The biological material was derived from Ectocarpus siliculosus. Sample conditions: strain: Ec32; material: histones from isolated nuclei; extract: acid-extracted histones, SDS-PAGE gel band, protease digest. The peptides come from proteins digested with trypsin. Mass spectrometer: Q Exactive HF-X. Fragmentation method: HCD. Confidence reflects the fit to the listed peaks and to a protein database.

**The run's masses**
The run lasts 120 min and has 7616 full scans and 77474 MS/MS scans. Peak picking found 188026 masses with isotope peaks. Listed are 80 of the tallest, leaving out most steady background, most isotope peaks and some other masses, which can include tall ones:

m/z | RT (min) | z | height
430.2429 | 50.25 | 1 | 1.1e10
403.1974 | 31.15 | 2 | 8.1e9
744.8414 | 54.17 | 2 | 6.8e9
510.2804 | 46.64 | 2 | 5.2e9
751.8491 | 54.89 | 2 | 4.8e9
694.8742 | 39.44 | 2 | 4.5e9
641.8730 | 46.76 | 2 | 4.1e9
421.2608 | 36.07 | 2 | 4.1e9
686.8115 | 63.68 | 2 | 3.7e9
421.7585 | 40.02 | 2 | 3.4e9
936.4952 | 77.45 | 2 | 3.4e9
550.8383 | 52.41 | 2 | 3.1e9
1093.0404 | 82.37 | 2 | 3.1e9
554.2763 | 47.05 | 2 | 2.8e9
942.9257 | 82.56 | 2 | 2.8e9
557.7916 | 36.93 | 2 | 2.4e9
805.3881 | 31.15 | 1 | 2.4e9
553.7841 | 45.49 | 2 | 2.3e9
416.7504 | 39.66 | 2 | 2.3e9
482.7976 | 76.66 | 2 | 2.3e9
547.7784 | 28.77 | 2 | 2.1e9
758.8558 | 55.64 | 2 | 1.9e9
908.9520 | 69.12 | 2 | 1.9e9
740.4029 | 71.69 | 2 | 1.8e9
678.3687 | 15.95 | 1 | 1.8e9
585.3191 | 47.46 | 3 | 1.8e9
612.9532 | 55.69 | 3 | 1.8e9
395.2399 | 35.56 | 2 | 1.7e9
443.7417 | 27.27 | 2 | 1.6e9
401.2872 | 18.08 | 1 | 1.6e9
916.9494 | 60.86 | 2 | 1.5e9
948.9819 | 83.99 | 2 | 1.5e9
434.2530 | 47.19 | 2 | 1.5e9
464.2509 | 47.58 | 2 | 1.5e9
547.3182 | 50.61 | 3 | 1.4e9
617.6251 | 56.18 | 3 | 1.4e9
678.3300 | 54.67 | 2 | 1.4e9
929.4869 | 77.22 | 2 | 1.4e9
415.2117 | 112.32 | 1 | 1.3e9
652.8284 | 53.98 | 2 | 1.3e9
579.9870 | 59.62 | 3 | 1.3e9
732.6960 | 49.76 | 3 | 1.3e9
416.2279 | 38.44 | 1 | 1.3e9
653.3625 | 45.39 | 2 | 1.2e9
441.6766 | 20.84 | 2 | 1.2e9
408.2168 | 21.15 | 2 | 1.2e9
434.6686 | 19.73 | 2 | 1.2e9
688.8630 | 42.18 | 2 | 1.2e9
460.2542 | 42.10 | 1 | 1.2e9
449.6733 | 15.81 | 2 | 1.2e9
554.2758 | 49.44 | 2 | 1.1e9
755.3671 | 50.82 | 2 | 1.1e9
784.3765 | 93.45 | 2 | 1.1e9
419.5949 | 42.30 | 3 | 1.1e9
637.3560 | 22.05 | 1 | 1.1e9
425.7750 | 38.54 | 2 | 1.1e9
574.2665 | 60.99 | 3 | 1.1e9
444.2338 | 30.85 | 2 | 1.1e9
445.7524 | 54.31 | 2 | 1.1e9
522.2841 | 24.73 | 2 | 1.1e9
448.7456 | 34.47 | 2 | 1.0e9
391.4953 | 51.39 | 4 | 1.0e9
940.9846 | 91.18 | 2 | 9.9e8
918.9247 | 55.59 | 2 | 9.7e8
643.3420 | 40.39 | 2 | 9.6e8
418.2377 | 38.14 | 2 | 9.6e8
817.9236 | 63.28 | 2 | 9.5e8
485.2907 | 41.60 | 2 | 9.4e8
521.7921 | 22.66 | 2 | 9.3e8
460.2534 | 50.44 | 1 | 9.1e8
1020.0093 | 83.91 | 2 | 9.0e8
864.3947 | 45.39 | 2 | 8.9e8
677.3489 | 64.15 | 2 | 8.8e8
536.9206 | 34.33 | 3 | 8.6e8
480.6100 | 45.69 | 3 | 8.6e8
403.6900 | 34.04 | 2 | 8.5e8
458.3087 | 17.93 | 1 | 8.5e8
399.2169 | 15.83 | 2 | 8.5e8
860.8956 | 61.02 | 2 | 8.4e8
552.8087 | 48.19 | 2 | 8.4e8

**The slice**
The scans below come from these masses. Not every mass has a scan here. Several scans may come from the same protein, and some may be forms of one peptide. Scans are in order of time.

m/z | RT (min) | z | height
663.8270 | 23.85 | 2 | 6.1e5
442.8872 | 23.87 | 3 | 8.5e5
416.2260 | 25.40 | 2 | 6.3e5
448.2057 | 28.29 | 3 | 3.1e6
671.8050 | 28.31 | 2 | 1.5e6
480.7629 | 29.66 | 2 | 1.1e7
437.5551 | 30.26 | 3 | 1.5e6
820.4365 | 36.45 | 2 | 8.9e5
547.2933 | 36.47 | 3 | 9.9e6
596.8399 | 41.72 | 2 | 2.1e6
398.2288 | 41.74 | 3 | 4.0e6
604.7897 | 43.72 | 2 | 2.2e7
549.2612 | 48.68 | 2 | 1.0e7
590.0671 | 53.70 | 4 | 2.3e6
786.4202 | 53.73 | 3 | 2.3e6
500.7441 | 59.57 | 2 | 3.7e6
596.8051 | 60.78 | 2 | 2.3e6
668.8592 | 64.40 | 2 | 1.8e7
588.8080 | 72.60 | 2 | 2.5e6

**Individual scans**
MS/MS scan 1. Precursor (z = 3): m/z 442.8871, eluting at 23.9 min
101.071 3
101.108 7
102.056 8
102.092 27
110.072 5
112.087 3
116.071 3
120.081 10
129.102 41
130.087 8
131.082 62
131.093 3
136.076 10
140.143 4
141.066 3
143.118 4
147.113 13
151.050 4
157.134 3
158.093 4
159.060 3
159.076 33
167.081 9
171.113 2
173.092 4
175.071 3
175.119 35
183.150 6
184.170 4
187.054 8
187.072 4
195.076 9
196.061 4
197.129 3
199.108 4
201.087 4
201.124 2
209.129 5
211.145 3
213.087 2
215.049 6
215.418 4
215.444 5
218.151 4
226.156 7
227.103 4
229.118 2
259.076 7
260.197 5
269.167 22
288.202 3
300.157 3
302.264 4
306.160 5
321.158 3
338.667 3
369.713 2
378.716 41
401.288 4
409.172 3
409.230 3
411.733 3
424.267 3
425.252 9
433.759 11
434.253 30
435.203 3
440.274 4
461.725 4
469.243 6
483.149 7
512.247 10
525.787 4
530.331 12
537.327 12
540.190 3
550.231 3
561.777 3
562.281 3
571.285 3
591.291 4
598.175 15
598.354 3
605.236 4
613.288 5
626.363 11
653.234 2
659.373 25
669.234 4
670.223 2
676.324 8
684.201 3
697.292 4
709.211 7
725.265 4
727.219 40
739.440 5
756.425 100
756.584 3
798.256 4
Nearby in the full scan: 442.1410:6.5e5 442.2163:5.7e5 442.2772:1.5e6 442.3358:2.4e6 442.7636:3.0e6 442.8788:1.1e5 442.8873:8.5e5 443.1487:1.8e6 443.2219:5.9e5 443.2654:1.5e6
Interpretation: EM[+15.9949]LDAVDPHRK
Conf.: probable, 90%
Competing matches: -
From: Haloacid dehalogenase-like hydrolase (Esi_0100_0020, D8LC90)
What each peak is: 147.113 y1, 440.274 y3, 537.327 y4, 269.167 y4++, 411.733 y7++, 469.243 y8++, 525.787 y9++, 129.102 y1-H2O, 130.087 y1-NH3, 213.087 b2-CH4SO, 259.076 b2-H2O, 102.056 a1, 101.108 imm K, 110.072 imm H, 112.087 imm R-NH3

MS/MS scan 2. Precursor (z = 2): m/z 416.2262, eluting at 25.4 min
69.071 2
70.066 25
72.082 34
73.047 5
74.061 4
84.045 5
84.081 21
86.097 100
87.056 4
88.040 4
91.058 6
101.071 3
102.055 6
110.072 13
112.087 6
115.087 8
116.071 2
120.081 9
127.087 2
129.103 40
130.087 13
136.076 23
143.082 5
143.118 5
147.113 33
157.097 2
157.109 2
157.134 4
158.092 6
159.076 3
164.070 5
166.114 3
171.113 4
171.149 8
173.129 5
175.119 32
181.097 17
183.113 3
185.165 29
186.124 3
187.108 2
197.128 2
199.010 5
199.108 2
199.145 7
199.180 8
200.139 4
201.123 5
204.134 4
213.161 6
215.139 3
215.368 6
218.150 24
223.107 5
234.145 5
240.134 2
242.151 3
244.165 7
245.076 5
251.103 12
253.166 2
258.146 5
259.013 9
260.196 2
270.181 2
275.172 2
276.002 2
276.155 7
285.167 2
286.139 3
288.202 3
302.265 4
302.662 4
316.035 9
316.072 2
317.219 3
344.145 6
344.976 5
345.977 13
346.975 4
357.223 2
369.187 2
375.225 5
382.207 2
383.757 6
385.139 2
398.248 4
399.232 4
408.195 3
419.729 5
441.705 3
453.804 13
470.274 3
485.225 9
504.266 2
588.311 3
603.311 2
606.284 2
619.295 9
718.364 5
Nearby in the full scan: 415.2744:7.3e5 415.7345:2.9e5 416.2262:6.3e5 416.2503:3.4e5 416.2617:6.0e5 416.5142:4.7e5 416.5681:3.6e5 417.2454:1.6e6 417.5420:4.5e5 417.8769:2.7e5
Interpretation: no confident match

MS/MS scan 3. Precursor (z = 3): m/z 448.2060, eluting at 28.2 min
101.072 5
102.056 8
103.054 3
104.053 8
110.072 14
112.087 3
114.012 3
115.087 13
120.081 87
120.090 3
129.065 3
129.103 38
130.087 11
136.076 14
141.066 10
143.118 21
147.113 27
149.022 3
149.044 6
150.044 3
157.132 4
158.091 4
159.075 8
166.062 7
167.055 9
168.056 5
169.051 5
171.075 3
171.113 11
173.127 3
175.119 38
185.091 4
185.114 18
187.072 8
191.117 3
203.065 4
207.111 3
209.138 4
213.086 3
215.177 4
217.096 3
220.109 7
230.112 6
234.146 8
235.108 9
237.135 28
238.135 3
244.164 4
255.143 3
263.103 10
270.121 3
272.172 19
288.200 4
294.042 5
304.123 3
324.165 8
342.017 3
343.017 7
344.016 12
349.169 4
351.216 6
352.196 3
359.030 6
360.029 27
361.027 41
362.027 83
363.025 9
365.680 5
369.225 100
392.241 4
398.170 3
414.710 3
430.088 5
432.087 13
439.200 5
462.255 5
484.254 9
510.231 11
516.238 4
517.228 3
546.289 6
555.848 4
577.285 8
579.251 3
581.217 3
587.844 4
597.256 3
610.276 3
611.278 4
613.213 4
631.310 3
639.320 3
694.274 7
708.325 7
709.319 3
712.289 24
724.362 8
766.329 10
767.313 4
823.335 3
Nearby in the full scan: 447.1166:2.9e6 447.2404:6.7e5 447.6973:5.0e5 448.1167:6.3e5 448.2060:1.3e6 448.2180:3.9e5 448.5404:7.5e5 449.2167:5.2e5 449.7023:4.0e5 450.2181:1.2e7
Interpretation: VHSGESDFDPPR
Conf.: secure, 99%
Competing matches: -
From: Haloacid dehalogenase-like hydrolase (Esi_0100_0020, D8LC90)
What each peak is: 175.119 y1, 272.172 y2, 369.225 y3, 185.114 y3++, 484.254 y4, 237.135 b2, 324.165 b3, 510.231 b5, 597.256 b6, 712.289 b7, 158.091 y1-NH3, 255.143 y2-NH3, 351.216 y3-H2O, 352.196 y3-NH3, 579.251 b6-H2O, 694.274 b7-H2O, 209.138 a2, 102.056 imm E, 110.072 imm H, 112.087 imm R-NH3, 120.081 imm F
Apparently also in the isolation window: ADMDIDSK (2+, m/z 447.70): 147.113 y1, 187.072 b2, 234.146 y2, 349.169 y3, 462.255 y4, 577.285 y5, 708.325 y6

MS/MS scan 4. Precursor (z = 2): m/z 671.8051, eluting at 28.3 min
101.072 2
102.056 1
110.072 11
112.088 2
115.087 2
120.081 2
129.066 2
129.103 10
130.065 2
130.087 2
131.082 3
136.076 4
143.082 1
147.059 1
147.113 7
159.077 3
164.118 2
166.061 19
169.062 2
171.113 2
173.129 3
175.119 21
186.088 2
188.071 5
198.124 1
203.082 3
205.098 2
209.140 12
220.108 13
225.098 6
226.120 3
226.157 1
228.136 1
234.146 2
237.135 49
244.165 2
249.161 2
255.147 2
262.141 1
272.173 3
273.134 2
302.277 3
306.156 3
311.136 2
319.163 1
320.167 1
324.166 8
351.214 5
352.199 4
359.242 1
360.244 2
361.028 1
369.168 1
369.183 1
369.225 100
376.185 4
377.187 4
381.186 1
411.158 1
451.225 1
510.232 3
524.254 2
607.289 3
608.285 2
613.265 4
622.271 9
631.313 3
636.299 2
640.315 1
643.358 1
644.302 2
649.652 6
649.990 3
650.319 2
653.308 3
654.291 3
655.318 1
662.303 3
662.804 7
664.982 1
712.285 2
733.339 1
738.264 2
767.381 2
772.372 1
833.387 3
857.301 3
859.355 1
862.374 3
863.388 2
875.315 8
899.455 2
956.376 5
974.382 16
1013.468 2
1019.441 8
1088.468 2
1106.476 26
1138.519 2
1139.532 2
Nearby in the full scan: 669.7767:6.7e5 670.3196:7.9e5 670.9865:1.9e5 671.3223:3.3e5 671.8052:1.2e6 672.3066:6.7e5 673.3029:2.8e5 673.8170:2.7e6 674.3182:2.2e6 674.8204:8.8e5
The same neutral mass as scan 3, at another charge and at about the same time. The peaks in common include scan 3's b2, b3, b5, b7, y1, y2 and y3.
Interpretation: VHSGESDFDPPR
Conf.: secure, 99%
Competing matches: -
From: Haloacid dehalogenase-like hydrolase (Esi_0100_0020, D8LC90)
What each peak is: 175.119 y1, 272.173 y2, 369.225 y3, 631.313 y5, 833.387 y7, 1019.441 y9, 1106.476 y10, 622.271 y11++, 237.135 b2, 324.166 b3, 381.186 b4, 510.232 b5, 712.285 b7, 859.355 b8, 974.382 b9, 255.147 y2-NH3, 351.214 y3-H2O, 352.199 y3-NH3, 1088.468 y10-H2O, 613.265 y11-H2O++, 306.156 b3-H2O, 956.376 b9-H2O, 209.140 a2, 662.804 parent-H2O++, 225.098 int HS, 102.056 imm E, 110.072 imm H, 112.088 imm R-NH3, 120.081 imm F

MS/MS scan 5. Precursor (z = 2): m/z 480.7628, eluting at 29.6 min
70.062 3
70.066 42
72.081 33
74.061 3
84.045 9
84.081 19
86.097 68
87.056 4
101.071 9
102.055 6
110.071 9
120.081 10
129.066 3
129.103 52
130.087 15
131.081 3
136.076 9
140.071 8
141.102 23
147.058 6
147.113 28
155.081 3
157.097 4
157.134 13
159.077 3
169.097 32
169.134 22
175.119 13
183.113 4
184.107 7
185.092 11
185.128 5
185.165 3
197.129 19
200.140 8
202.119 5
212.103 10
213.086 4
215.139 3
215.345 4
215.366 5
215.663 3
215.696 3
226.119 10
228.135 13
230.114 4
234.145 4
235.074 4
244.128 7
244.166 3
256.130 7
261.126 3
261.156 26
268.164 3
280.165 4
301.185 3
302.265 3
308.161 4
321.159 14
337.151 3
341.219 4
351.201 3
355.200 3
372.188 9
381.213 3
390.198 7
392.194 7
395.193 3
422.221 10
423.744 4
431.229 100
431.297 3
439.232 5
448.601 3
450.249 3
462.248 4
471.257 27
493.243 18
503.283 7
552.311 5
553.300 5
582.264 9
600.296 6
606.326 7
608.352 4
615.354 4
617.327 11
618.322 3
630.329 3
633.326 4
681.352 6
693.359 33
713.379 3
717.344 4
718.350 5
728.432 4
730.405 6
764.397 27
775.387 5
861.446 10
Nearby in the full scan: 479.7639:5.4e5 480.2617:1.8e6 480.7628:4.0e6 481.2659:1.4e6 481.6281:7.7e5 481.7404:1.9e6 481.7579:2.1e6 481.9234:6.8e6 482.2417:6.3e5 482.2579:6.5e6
Interpretation: VPASITAC[+71.0371]K
Conf.: probable, 90%
Competing matches: -
From: Haloacid dehalogenase-like hydrolase (Esi_0100_0020, D8LC90)
What each peak is: 147.113 y1, 321.159 y2, 392.194 y3, 493.243 y4, 606.326 y5, 693.359 y6, 764.397 y7, 861.446 y8, 431.229 y8++, 197.129 b2, 268.164 b3, 355.200 b4, 129.103 y1-H2O, 130.087 y1-NH3, 422.221 y8-H2O++, 169.134 a2, 131.081 int AS-CO, 141.102 int PA-CO, 159.077 int AS, 169.097 int PA, 215.139 int IT, 256.130 int PAS, 70.066 imm P, 72.081 imm V, 74.061 imm T, 84.081 imm K-NH3, 86.097 imm L/I
Apparently also in the isolation window: QTLNLENK (2+, m/z 480.26): 230.114 b2, 261.156 y2, 390.198 y3, 503.283 y4, 617.327 y5, 730.405 y6

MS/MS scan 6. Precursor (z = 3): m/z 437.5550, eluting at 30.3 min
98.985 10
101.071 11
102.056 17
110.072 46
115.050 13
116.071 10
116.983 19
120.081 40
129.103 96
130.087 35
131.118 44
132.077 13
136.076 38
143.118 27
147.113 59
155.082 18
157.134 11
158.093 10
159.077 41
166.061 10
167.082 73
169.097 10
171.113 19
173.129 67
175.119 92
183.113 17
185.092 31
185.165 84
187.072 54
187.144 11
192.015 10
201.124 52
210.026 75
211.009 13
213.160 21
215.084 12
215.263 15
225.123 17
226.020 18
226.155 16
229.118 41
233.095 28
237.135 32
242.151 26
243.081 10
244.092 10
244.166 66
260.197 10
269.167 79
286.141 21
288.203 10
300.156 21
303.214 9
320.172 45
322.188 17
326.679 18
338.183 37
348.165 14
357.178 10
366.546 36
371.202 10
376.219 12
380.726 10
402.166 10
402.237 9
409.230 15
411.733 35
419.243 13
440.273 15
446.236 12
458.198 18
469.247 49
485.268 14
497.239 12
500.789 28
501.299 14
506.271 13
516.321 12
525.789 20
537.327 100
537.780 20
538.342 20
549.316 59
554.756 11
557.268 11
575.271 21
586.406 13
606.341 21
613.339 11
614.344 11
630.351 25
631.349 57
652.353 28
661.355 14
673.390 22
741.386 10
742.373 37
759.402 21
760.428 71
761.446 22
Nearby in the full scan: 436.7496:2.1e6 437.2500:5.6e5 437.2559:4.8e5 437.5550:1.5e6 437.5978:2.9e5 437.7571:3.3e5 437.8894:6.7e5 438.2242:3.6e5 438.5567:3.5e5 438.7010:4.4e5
Relative to scan 1, the neutral mass is about 16.00 Da lighter. Shared peaks include that scan's y1, y3, y4, y4++, y7++, y8++ and y9++.
Interpretation: EMLDAVDPHRK
Conf.: secure, 99%
Competing matches: -
From: Haloacid dehalogenase-like hydrolase (Esi_0100_0020, D8LC90)
What each peak is: 147.113 y1, 303.214 y2, 440.273 y3, 537.327 y4, 269.167 y4++, 652.353 y5, 326.679 y5++, 411.733 y7++, 469.247 y8++, 525.789 y9++, 129.103 y1-H2O, 130.087 y1-NH3, 243.081 b2-H2O, 102.056 a1, 233.095 a2, 286.141 int DAV, 300.156 int LDA, 110.072 imm H

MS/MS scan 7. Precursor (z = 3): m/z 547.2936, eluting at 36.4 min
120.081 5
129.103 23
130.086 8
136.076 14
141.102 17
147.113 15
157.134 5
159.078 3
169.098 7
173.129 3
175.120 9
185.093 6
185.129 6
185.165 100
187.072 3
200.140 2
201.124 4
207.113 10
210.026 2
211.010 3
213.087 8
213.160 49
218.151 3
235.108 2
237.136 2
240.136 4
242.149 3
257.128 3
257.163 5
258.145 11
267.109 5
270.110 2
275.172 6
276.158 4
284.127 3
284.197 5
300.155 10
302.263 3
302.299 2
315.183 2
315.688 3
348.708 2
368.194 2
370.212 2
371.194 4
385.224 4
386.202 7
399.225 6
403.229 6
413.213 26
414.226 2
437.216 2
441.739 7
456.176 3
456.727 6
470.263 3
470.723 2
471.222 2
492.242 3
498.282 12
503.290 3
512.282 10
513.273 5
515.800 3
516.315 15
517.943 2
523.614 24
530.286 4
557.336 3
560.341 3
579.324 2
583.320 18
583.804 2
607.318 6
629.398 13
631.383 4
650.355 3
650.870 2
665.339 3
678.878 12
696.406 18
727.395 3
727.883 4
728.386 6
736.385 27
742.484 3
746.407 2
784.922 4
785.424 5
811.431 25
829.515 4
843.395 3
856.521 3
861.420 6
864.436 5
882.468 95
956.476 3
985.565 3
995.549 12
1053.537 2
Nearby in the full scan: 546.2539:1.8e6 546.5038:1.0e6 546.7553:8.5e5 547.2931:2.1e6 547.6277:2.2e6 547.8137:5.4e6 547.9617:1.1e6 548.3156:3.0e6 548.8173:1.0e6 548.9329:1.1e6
Interpretation: APDGGEKENLLIQQK
Conf.: secure, 99%
Competing matches: -
From: Haloacid dehalogenase-like hydrolase (Esi_0100_0020, D8LC90)
What each peak is: 147.113 y1, 275.172 y2, 403.229 y3, 516.315 y4, 629.398 y5, 742.484 y6, 856.521 y7, 985.565 y8, 557.336 y9++, 650.355 y11++, 678.878 y12++, 736.385 y13++, 784.922 y14++, 523.614 y14+++, 169.098 b2, 284.127 b3, 129.103 y1-H2O, 130.086 y1-NH3, 257.163 y2-H2O, 258.145 y2-NH3, 386.202 y3-NH3, 727.395 y13-H2O++, 727.883 y13-NH3++, 141.102 a2, 270.110 int PDG, 456.176 int PDGGE, 470.263 int ENLL, 728.386 y13-NH3++ isotope, 785.424 y14++ isotope
Apparently also in the isolation window: VLADLAVHEK (2+, m/z 547.81): 213.160 b2, 276.158 y2, 284.197 b3, 399.225 b4, 413.213 y3, 512.282 y4, 583.320 y5, 696.406 y6, 811.431 y7, 882.468 y8, 995.549 y9

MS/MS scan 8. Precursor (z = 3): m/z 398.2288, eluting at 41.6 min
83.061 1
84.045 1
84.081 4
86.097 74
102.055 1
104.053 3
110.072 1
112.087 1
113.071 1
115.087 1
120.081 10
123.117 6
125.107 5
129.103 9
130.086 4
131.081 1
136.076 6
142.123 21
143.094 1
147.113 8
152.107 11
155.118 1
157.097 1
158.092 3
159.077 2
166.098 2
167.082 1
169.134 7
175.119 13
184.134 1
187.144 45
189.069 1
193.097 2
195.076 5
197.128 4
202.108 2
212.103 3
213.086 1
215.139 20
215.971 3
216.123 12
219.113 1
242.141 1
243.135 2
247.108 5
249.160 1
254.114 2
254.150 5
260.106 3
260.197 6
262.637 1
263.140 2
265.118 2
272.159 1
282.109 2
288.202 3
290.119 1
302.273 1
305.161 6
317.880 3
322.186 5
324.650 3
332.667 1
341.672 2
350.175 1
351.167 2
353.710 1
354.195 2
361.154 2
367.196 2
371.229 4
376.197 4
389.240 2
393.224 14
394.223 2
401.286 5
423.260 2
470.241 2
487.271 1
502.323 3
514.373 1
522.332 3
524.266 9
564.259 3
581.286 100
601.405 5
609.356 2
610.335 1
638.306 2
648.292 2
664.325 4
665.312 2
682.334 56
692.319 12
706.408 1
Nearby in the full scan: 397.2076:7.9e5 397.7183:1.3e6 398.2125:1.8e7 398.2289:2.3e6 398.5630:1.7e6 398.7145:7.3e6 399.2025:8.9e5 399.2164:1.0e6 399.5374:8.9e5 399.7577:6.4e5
Interpretation: FKPNPSVYLK
Conf.: secure, 99%
Competing matches: -
From: Haloacid dehalogenase-like hydrolase (Esi_0100_0020, D8LC90)
What each peak is: 147.113 y1, 260.197 y2, 423.260 y3, 522.332 y4, 609.356 y5, 706.408 y6, 353.710 y6++, 487.271 b4, 129.103 y1-H2O, 130.086 y1-NH3, 470.241 b4-NH3, 84.081 imm K-NH3, 86.097 imm L/I, 120.081 imm F, 136.076 imm Y

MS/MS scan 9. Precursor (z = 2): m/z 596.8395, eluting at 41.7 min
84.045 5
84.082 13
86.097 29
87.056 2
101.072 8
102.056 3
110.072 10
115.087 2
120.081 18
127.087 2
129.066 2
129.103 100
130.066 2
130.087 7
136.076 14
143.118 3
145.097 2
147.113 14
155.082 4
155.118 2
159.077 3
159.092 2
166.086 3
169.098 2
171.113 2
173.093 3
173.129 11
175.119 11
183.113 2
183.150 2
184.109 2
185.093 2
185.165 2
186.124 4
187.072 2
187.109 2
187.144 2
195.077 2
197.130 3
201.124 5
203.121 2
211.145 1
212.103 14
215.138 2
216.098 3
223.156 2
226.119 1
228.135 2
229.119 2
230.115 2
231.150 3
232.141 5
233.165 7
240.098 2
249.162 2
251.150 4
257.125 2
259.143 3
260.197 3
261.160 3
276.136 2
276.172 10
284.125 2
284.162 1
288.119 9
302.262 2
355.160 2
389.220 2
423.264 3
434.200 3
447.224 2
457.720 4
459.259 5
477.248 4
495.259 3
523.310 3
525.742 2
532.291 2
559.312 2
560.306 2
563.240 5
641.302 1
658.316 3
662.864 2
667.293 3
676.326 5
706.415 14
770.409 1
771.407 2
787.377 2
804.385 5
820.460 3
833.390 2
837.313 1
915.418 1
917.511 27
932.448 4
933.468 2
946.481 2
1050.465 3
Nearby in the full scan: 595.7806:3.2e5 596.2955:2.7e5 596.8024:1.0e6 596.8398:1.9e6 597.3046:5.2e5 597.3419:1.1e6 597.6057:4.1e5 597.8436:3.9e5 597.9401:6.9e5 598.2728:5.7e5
The same neutral mass as scan 8, in a different charge state and at about the same time. The peaks in common include that scan's y1, y2, y3 and y6.
Interpretation: FKPNPSVYLK
Conf.: secure, 99%
Competing matches: -
From: Haloacid dehalogenase-like hydrolase (Esi_0100_0020, D8LC90)
What each peak is: 147.113 y1, 260.197 y2, 423.264 y3, 706.415 y6, 820.460 y7, 917.511 y8, 459.259 y8++, 523.310 y9++, 276.172 b2, 770.409 b7, 129.103 y1-H2O, 130.087 y1-NH3, 259.143 b2-NH3, 284.162 int PSV, 447.224 int PSVY, 495.259 int PNPSV, 560.306 int PSVYL, 658.316 int PNPSVY, 84.082 imm K-NH3, 86.097 imm L/I, 87.056 imm N, 120.081 imm F, 136.076 imm Y
Apparently also in the isolation window: IFQQIESDGR (2+, m/z 596.80): 175.119 y1, 232.141 y2, 261.160 b2, 389.220 b3, 434.200 y4, 563.240 y5, 676.326 y6, 804.385 y7, 932.448 y8

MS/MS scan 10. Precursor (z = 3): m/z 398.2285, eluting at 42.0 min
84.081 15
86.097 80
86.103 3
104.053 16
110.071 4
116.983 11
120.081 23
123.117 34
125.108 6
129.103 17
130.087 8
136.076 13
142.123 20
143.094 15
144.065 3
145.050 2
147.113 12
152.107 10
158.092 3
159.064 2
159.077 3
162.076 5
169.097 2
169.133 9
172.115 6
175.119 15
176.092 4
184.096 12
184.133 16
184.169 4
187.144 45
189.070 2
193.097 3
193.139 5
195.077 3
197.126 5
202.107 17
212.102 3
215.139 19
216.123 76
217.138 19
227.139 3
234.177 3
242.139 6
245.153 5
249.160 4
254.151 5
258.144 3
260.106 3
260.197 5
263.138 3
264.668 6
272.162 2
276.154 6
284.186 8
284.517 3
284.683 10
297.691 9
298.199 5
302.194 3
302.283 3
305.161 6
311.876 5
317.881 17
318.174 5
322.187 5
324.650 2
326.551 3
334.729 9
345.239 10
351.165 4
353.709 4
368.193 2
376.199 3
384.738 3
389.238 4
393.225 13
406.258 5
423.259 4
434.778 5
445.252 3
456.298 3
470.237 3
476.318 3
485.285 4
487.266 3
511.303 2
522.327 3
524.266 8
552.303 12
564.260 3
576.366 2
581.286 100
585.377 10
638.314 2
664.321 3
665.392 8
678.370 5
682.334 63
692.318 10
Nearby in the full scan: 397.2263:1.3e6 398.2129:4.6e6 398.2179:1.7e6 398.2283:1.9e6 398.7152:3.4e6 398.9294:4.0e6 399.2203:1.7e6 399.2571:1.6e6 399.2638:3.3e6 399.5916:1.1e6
Same neutral mass as scan 9, at another charge and at about the same time. The peaks in common include scan 9's y1, y2 and y3.
Interpretation: FKPNPSVYLK
Conf.: secure, 98%
Competing matches: -
From: Haloacid dehalogenase-like hydrolase (Esi_0100_0020, D8LC90)
What each peak is: 147.113 y1, 260.197 y2, 423.259 y3, 522.327 y4, 353.709 y6++, 487.266 b4, 129.103 y1-H2O, 130.087 y1-NH3, 470.237 b4-NH3, 84.081 imm K-NH3, 86.097 imm L/I, 120.081 imm F, 136.076 imm Y

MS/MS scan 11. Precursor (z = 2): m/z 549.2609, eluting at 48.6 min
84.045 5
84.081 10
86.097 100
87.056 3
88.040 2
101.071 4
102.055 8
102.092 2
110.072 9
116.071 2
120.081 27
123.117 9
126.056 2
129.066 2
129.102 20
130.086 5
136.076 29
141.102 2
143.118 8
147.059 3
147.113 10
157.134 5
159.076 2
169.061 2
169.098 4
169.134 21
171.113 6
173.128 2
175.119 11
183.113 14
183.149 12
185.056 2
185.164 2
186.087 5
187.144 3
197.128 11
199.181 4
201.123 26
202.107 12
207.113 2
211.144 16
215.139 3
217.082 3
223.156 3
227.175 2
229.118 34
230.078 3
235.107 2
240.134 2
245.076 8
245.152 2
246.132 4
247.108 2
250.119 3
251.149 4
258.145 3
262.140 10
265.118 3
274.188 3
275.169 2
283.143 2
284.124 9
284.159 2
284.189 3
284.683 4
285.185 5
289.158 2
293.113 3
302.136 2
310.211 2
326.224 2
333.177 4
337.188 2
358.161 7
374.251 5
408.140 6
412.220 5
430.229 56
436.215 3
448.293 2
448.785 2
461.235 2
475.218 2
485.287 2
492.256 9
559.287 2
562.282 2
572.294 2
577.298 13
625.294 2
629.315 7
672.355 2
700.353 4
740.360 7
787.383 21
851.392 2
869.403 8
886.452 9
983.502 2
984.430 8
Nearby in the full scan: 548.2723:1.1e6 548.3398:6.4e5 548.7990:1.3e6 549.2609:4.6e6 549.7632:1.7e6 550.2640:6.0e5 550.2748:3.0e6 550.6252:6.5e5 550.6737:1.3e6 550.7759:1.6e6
Interpretation: LDEYFPADK
Conf.: secure, 99%
Competing matches: -
From: Haloacid dehalogenase-like hydrolase (Esi_0100_0020, D8LC90)
What each peak is: 147.113 y1, 262.140 y2, 333.177 y3, 430.229 y4, 577.298 y5, 740.360 y6, 869.403 y7, 984.430 y8, 229.118 b2, 358.161 b3, 129.102 y1-H2O, 130.086 y1-NH3, 412.220 y4-H2O, 559.287 y5-H2O, 851.392 y7-H2O, 201.123 a2, 141.102 int PA-CO, 169.098 int PA, 217.082 int DE-CO, 245.076 int DE, 265.118 int EY-CO, 284.124 int PAD, 293.113 int EY, 408.140 int DEY, 84.045 imm E-H2O, 84.081 imm K-NH3, 86.097 imm L/I, 88.040 imm D, 102.055 imm E, 120.081 imm F, 136.076 imm Y
Apparently also in the isolation window: LPVSAGPNWR (2+, m/z 548.80): 175.119 y1, 211.144 b2, 310.211 b3, 572.294 y4, 629.315 y5, 700.353 y6, 787.383 y7, 886.452 y8, 983.502 y9

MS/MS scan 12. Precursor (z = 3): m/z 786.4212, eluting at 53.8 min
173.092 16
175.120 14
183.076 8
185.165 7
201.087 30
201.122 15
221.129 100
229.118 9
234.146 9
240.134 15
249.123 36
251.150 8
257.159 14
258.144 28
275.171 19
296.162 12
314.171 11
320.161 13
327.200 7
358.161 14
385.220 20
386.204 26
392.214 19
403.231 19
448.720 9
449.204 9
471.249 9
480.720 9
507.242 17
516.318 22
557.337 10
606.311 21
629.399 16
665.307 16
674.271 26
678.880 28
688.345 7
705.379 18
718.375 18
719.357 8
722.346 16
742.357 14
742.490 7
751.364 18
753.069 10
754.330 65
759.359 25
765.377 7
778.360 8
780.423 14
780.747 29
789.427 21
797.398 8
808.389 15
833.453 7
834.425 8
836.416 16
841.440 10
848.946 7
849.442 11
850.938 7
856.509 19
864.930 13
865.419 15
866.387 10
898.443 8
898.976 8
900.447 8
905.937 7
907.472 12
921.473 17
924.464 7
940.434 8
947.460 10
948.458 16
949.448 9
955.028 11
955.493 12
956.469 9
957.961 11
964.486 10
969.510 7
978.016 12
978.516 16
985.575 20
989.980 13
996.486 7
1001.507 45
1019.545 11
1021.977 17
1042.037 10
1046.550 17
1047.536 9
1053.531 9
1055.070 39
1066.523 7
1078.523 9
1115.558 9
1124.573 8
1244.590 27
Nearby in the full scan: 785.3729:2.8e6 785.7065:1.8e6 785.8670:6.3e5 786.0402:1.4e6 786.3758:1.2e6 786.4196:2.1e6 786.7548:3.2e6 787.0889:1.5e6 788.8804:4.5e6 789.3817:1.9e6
Against scan 7, the neutral mass is about 717.38 Da heavier. Shared peaks include scan 7's y2, y3, y4, y5, y6, y8, y9++ and y12++. Shifted by that mass: scan 7's b3 to 1001.507 (b9 here).
Interpretation: TFAELRAPDGGEKENLLIQQK
Conf.: secure, 99%
Competing matches: -
From: Haloacid dehalogenase-like hydrolase (Esi_0100_0020, D8LC90)
What each peak is: 275.171 y2, 403.231 y3, 516.318 y4, 629.399 y5, 742.490 y6, 985.575 y8, 557.337 y9++, 678.880 y12++, 955.028 y17++, 1019.545 y18++, 1055.070 y19++, 249.123 b2, 320.161 b3, 449.204 b4, 789.427 b7, 1001.507 b9, 1115.558 b11, 1244.590 b12, 751.364 b14++, 808.389 b15++, 864.930 b16++, 921.473 b17++, 978.016 b18++, 1042.037 b19++, 257.159 y2-H2O, 258.144 y2-NH3, 385.220 y3-H2O, 386.204 y3-NH3, 1046.550 y19-NH3++, 742.357 b14-H2O++, 969.510 b18-NH3++, 221.129 a2, 780.423 parent-H2O+++, 780.747 parent-NH3+++, 978.516 b18++ isotope
Apparently also in the isolation window: EALM[+15.9949]TTVHAM[+15.9949]TATQMVVDGTSK (3+, m/z 785.37): 201.087 b2, 234.146 y2, 314.171 b3, 392.214 y4, 507.242 y5, 606.311 y6, 705.379 y7, 836.416 y8

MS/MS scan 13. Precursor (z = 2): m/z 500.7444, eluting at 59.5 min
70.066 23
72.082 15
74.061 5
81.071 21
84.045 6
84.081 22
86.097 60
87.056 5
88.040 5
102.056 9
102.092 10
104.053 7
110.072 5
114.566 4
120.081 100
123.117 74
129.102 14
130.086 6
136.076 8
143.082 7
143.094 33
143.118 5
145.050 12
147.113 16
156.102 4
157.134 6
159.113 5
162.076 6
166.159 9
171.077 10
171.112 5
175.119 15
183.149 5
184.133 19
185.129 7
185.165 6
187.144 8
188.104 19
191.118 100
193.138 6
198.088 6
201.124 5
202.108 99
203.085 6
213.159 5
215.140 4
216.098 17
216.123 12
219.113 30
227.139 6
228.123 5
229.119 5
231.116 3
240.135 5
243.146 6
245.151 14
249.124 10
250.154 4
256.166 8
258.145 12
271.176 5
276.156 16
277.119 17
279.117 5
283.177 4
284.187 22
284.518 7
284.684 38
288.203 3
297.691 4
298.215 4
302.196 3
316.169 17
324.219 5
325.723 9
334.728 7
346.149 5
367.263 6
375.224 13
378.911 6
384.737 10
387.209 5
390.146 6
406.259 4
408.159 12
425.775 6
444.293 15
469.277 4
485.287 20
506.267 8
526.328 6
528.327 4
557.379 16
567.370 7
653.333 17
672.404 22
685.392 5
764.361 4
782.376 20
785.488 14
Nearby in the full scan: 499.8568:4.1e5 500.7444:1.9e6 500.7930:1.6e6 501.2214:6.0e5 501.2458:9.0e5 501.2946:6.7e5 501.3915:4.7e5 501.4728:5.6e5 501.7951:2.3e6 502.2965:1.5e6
Interpretation: AFEFMVEK
Conf.: secure, 99%
Competing matches: -
From: Haloacid dehalogenase-like hydrolase (Esi_0100_0020, D8LC90)
What each peak is: 147.113 y1, 276.156 y2, 375.224 y3, 506.267 y4, 653.333 y5, 782.376 y6, 219.113 b2, 129.102 y1-H2O, 130.086 y1-NH3, 258.145 y2-H2O, 764.361 y6-H2O, 191.118 a2, 390.146 int EFM-H2O, 408.159 int EFM, 72.082 imm V, 84.045 imm E-H2O, 84.081 imm K-NH3, 102.056 imm E, 104.053 imm M, 120.081 imm F
Apparently also in the isolation window: NTLDIGVLR (2+, m/z 500.79): 175.119 y1, 216.098 b2, 288.203 y2, 444.293 y4, 557.379 y5, 672.404 y6, 785.488 y7

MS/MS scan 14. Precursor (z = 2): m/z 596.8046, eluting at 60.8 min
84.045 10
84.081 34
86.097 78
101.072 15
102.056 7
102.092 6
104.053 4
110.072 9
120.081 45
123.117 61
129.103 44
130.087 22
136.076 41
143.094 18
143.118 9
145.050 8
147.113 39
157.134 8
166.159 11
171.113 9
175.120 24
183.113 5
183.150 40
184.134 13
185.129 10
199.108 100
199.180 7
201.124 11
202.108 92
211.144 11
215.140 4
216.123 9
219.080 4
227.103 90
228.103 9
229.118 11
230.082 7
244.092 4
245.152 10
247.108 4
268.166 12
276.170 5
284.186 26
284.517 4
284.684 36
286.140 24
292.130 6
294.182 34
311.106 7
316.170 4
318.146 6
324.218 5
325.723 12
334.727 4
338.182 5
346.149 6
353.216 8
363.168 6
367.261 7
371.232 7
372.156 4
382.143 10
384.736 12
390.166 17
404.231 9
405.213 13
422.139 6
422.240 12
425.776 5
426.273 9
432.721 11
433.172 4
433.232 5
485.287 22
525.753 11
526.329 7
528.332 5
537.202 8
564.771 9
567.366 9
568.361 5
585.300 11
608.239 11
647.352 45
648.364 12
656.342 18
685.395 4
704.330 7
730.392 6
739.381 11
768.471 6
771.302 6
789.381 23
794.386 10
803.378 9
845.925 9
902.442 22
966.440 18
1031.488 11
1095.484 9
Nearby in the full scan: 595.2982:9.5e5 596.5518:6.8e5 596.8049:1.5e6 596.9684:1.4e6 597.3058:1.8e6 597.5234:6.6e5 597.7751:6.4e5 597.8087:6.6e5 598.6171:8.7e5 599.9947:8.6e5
Interpretation: LDGLM[+15.9949]PEFVR
Conf.: secure, 99%
Competing matches: -
From: Haloacid dehalogenase-like hydrolase (Esi_0100_0020, D8LC90)
What each peak is: 175.120 y1, 647.352 y5, 794.386 y6, 229.118 b2, 286.140 b3, 404.231 y3-NH3, 730.392 y6-CH4SO, 201.124 a2, 84.045 imm E-H2O, 86.097 imm L/I, 102.056 imm E, 104.053 imm M, 120.081 imm F

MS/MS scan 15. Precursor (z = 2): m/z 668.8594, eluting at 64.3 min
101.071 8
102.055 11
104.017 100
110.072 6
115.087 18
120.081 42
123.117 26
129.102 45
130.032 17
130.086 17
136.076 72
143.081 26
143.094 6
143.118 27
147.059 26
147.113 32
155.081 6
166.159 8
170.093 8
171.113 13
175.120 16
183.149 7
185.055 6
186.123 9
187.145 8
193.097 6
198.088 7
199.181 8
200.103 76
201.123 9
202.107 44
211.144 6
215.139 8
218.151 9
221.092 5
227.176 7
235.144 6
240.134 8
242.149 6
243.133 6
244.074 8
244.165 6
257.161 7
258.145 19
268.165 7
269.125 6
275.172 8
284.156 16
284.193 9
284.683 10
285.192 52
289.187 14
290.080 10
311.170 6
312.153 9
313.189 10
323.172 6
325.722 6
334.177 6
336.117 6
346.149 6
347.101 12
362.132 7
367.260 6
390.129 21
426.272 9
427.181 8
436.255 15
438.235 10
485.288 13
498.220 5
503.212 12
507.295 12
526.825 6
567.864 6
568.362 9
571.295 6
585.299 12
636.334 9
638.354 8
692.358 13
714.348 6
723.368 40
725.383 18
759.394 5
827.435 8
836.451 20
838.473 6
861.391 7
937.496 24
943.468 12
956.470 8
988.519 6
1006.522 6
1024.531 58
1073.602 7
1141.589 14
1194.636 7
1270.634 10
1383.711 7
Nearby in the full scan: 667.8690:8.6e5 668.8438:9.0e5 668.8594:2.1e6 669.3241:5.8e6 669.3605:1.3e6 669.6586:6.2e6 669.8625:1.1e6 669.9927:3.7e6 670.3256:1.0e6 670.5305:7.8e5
Interpretation: AAGLSTISEAFAAK
Conf.: secure, 99%
Competing matches: -
From: Haloacid dehalogenase-like hydrolase (Esi_0100_0020, D8LC90)
What each peak is: 147.113 y1, 218.151 y2, 289.187 y3, 436.255 y4, 507.295 y5, 636.334 y6, 723.368 y7, 836.451 y8, 937.496 y9, 1024.531 y10, 1194.636 y12, 143.081 b2, 200.103 b3, 313.189 b4, 129.102 y1-H2O, 130.086 y1-NH3, 201.123 y2-NH3, 1006.522 y10-H2O, 115.087 a2, 285.192 a4, 240.134 int GLS-H2O, 242.149 int AGL, 258.145 int GLS, 102.055 imm E, 120.081 imm F

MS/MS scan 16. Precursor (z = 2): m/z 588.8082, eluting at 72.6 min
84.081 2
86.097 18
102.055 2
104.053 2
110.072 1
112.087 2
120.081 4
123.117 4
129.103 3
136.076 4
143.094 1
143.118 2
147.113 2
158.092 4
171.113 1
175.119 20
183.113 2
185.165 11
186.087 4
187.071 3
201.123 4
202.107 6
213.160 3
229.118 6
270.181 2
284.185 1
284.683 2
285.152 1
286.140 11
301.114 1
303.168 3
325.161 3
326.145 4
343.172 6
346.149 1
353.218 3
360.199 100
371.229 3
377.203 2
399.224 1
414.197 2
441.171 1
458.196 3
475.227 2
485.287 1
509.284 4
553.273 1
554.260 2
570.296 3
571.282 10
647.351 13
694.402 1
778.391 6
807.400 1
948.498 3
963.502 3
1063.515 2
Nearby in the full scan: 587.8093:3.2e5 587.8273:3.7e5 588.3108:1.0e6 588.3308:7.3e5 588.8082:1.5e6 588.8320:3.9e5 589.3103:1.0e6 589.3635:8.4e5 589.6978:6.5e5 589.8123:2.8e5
Compared with scan 14, the neutral mass is about 15.99 Da lighter. The peaks in common include scan 14's b2, b3, y1 and y5. Moved by the same mass: scan 14's y6 to 778.391.
Interpretation: LDGLMPEFVR
Conf.: secure, 99%
Competing matches: -
From: Haloacid dehalogenase-like hydrolase (Esi_0100_0020, D8LC90)
What each peak is: 175.119 y1, 647.351 y5, 778.391 y6, 948.498 y8, 1063.515 y9, 229.118 b2, 286.140 b3, 399.224 b4, 158.092 y1-NH3, 201.123 a2, 371.229 a4, 86.097 imm L/I, 102.055 imm E, 104.053 imm M, 112.087 imm R-NH3, 120.081 imm F

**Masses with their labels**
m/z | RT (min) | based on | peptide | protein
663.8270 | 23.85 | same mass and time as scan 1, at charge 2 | EM[+15.9949]LDAVDPHRK | Haloacid dehalogenase-like hydrolase (D8LC90)
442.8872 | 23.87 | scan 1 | EM[+15.9949]LDAVDPHRK | Haloacid dehalogenase-like hydrolase (D8LC90)
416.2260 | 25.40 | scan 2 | unknown | -
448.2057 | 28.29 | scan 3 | VHSGESDFDPPR | Haloacid dehalogenase-like hydrolase (D8LC90)
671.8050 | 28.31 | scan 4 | VHSGESDFDPPR | Haloacid dehalogenase-like hydrolase (D8LC90)
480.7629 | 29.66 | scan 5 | VPASITAC[+71.0371]K | Haloacid dehalogenase-like hydrolase (D8LC90)
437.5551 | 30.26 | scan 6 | EMLDAVDPHRK | Haloacid dehalogenase-like hydrolase (D8LC90)
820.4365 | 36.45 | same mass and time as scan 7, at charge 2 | APDGGEKENLLIQQK | Haloacid dehalogenase-like hydrolase (D8LC90)
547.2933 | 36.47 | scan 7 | APDGGEKENLLIQQK | Haloacid dehalogenase-like hydrolase (D8LC90)
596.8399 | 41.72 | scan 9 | FKPNPSVYLK | Haloacid dehalogenase-like hydrolase (D8LC90)
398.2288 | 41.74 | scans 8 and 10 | FKPNPSVYLK | Haloacid dehalogenase-like hydrolase (D8LC90)
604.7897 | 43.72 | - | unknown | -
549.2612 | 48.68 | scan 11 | LDEYFPADK | Haloacid dehalogenase-like hydrolase (D8LC90)
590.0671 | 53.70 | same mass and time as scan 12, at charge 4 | TFAELRAPDGGEKENLLIQQK | Haloacid dehalogenase-like hydrolase (D8LC90)
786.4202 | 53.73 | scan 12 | TFAELRAPDGGEKENLLIQQK | Haloacid dehalogenase-like hydrolase (D8LC90)
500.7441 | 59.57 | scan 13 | AFEFMVEK | Haloacid dehalogenase-like hydrolase (D8LC90)
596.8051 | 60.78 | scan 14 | LDGLM[+15.9949]PEFVR | Haloacid dehalogenase-like hydrolase (D8LC90)
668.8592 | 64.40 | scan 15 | AAGLSTISEAFAAK | Haloacid dehalogenase-like hydrolase (D8LC90)
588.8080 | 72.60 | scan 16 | LDGLMPEFVR | Haloacid dehalogenase-like hydrolase (D8LC90)

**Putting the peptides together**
- Scans 1, 3, 4, 5, 6, 7, 8, 9, 10, 11, 12, 13, 14, 15 and 16: 10 peptides of Haloacid dehalogenase-like hydrolase (Esi_0100_0020, D8LC90). These scans cover residues 47-56, 62-69, 76-89, 94-104, 110-130 and 172-211 of its 327 residues.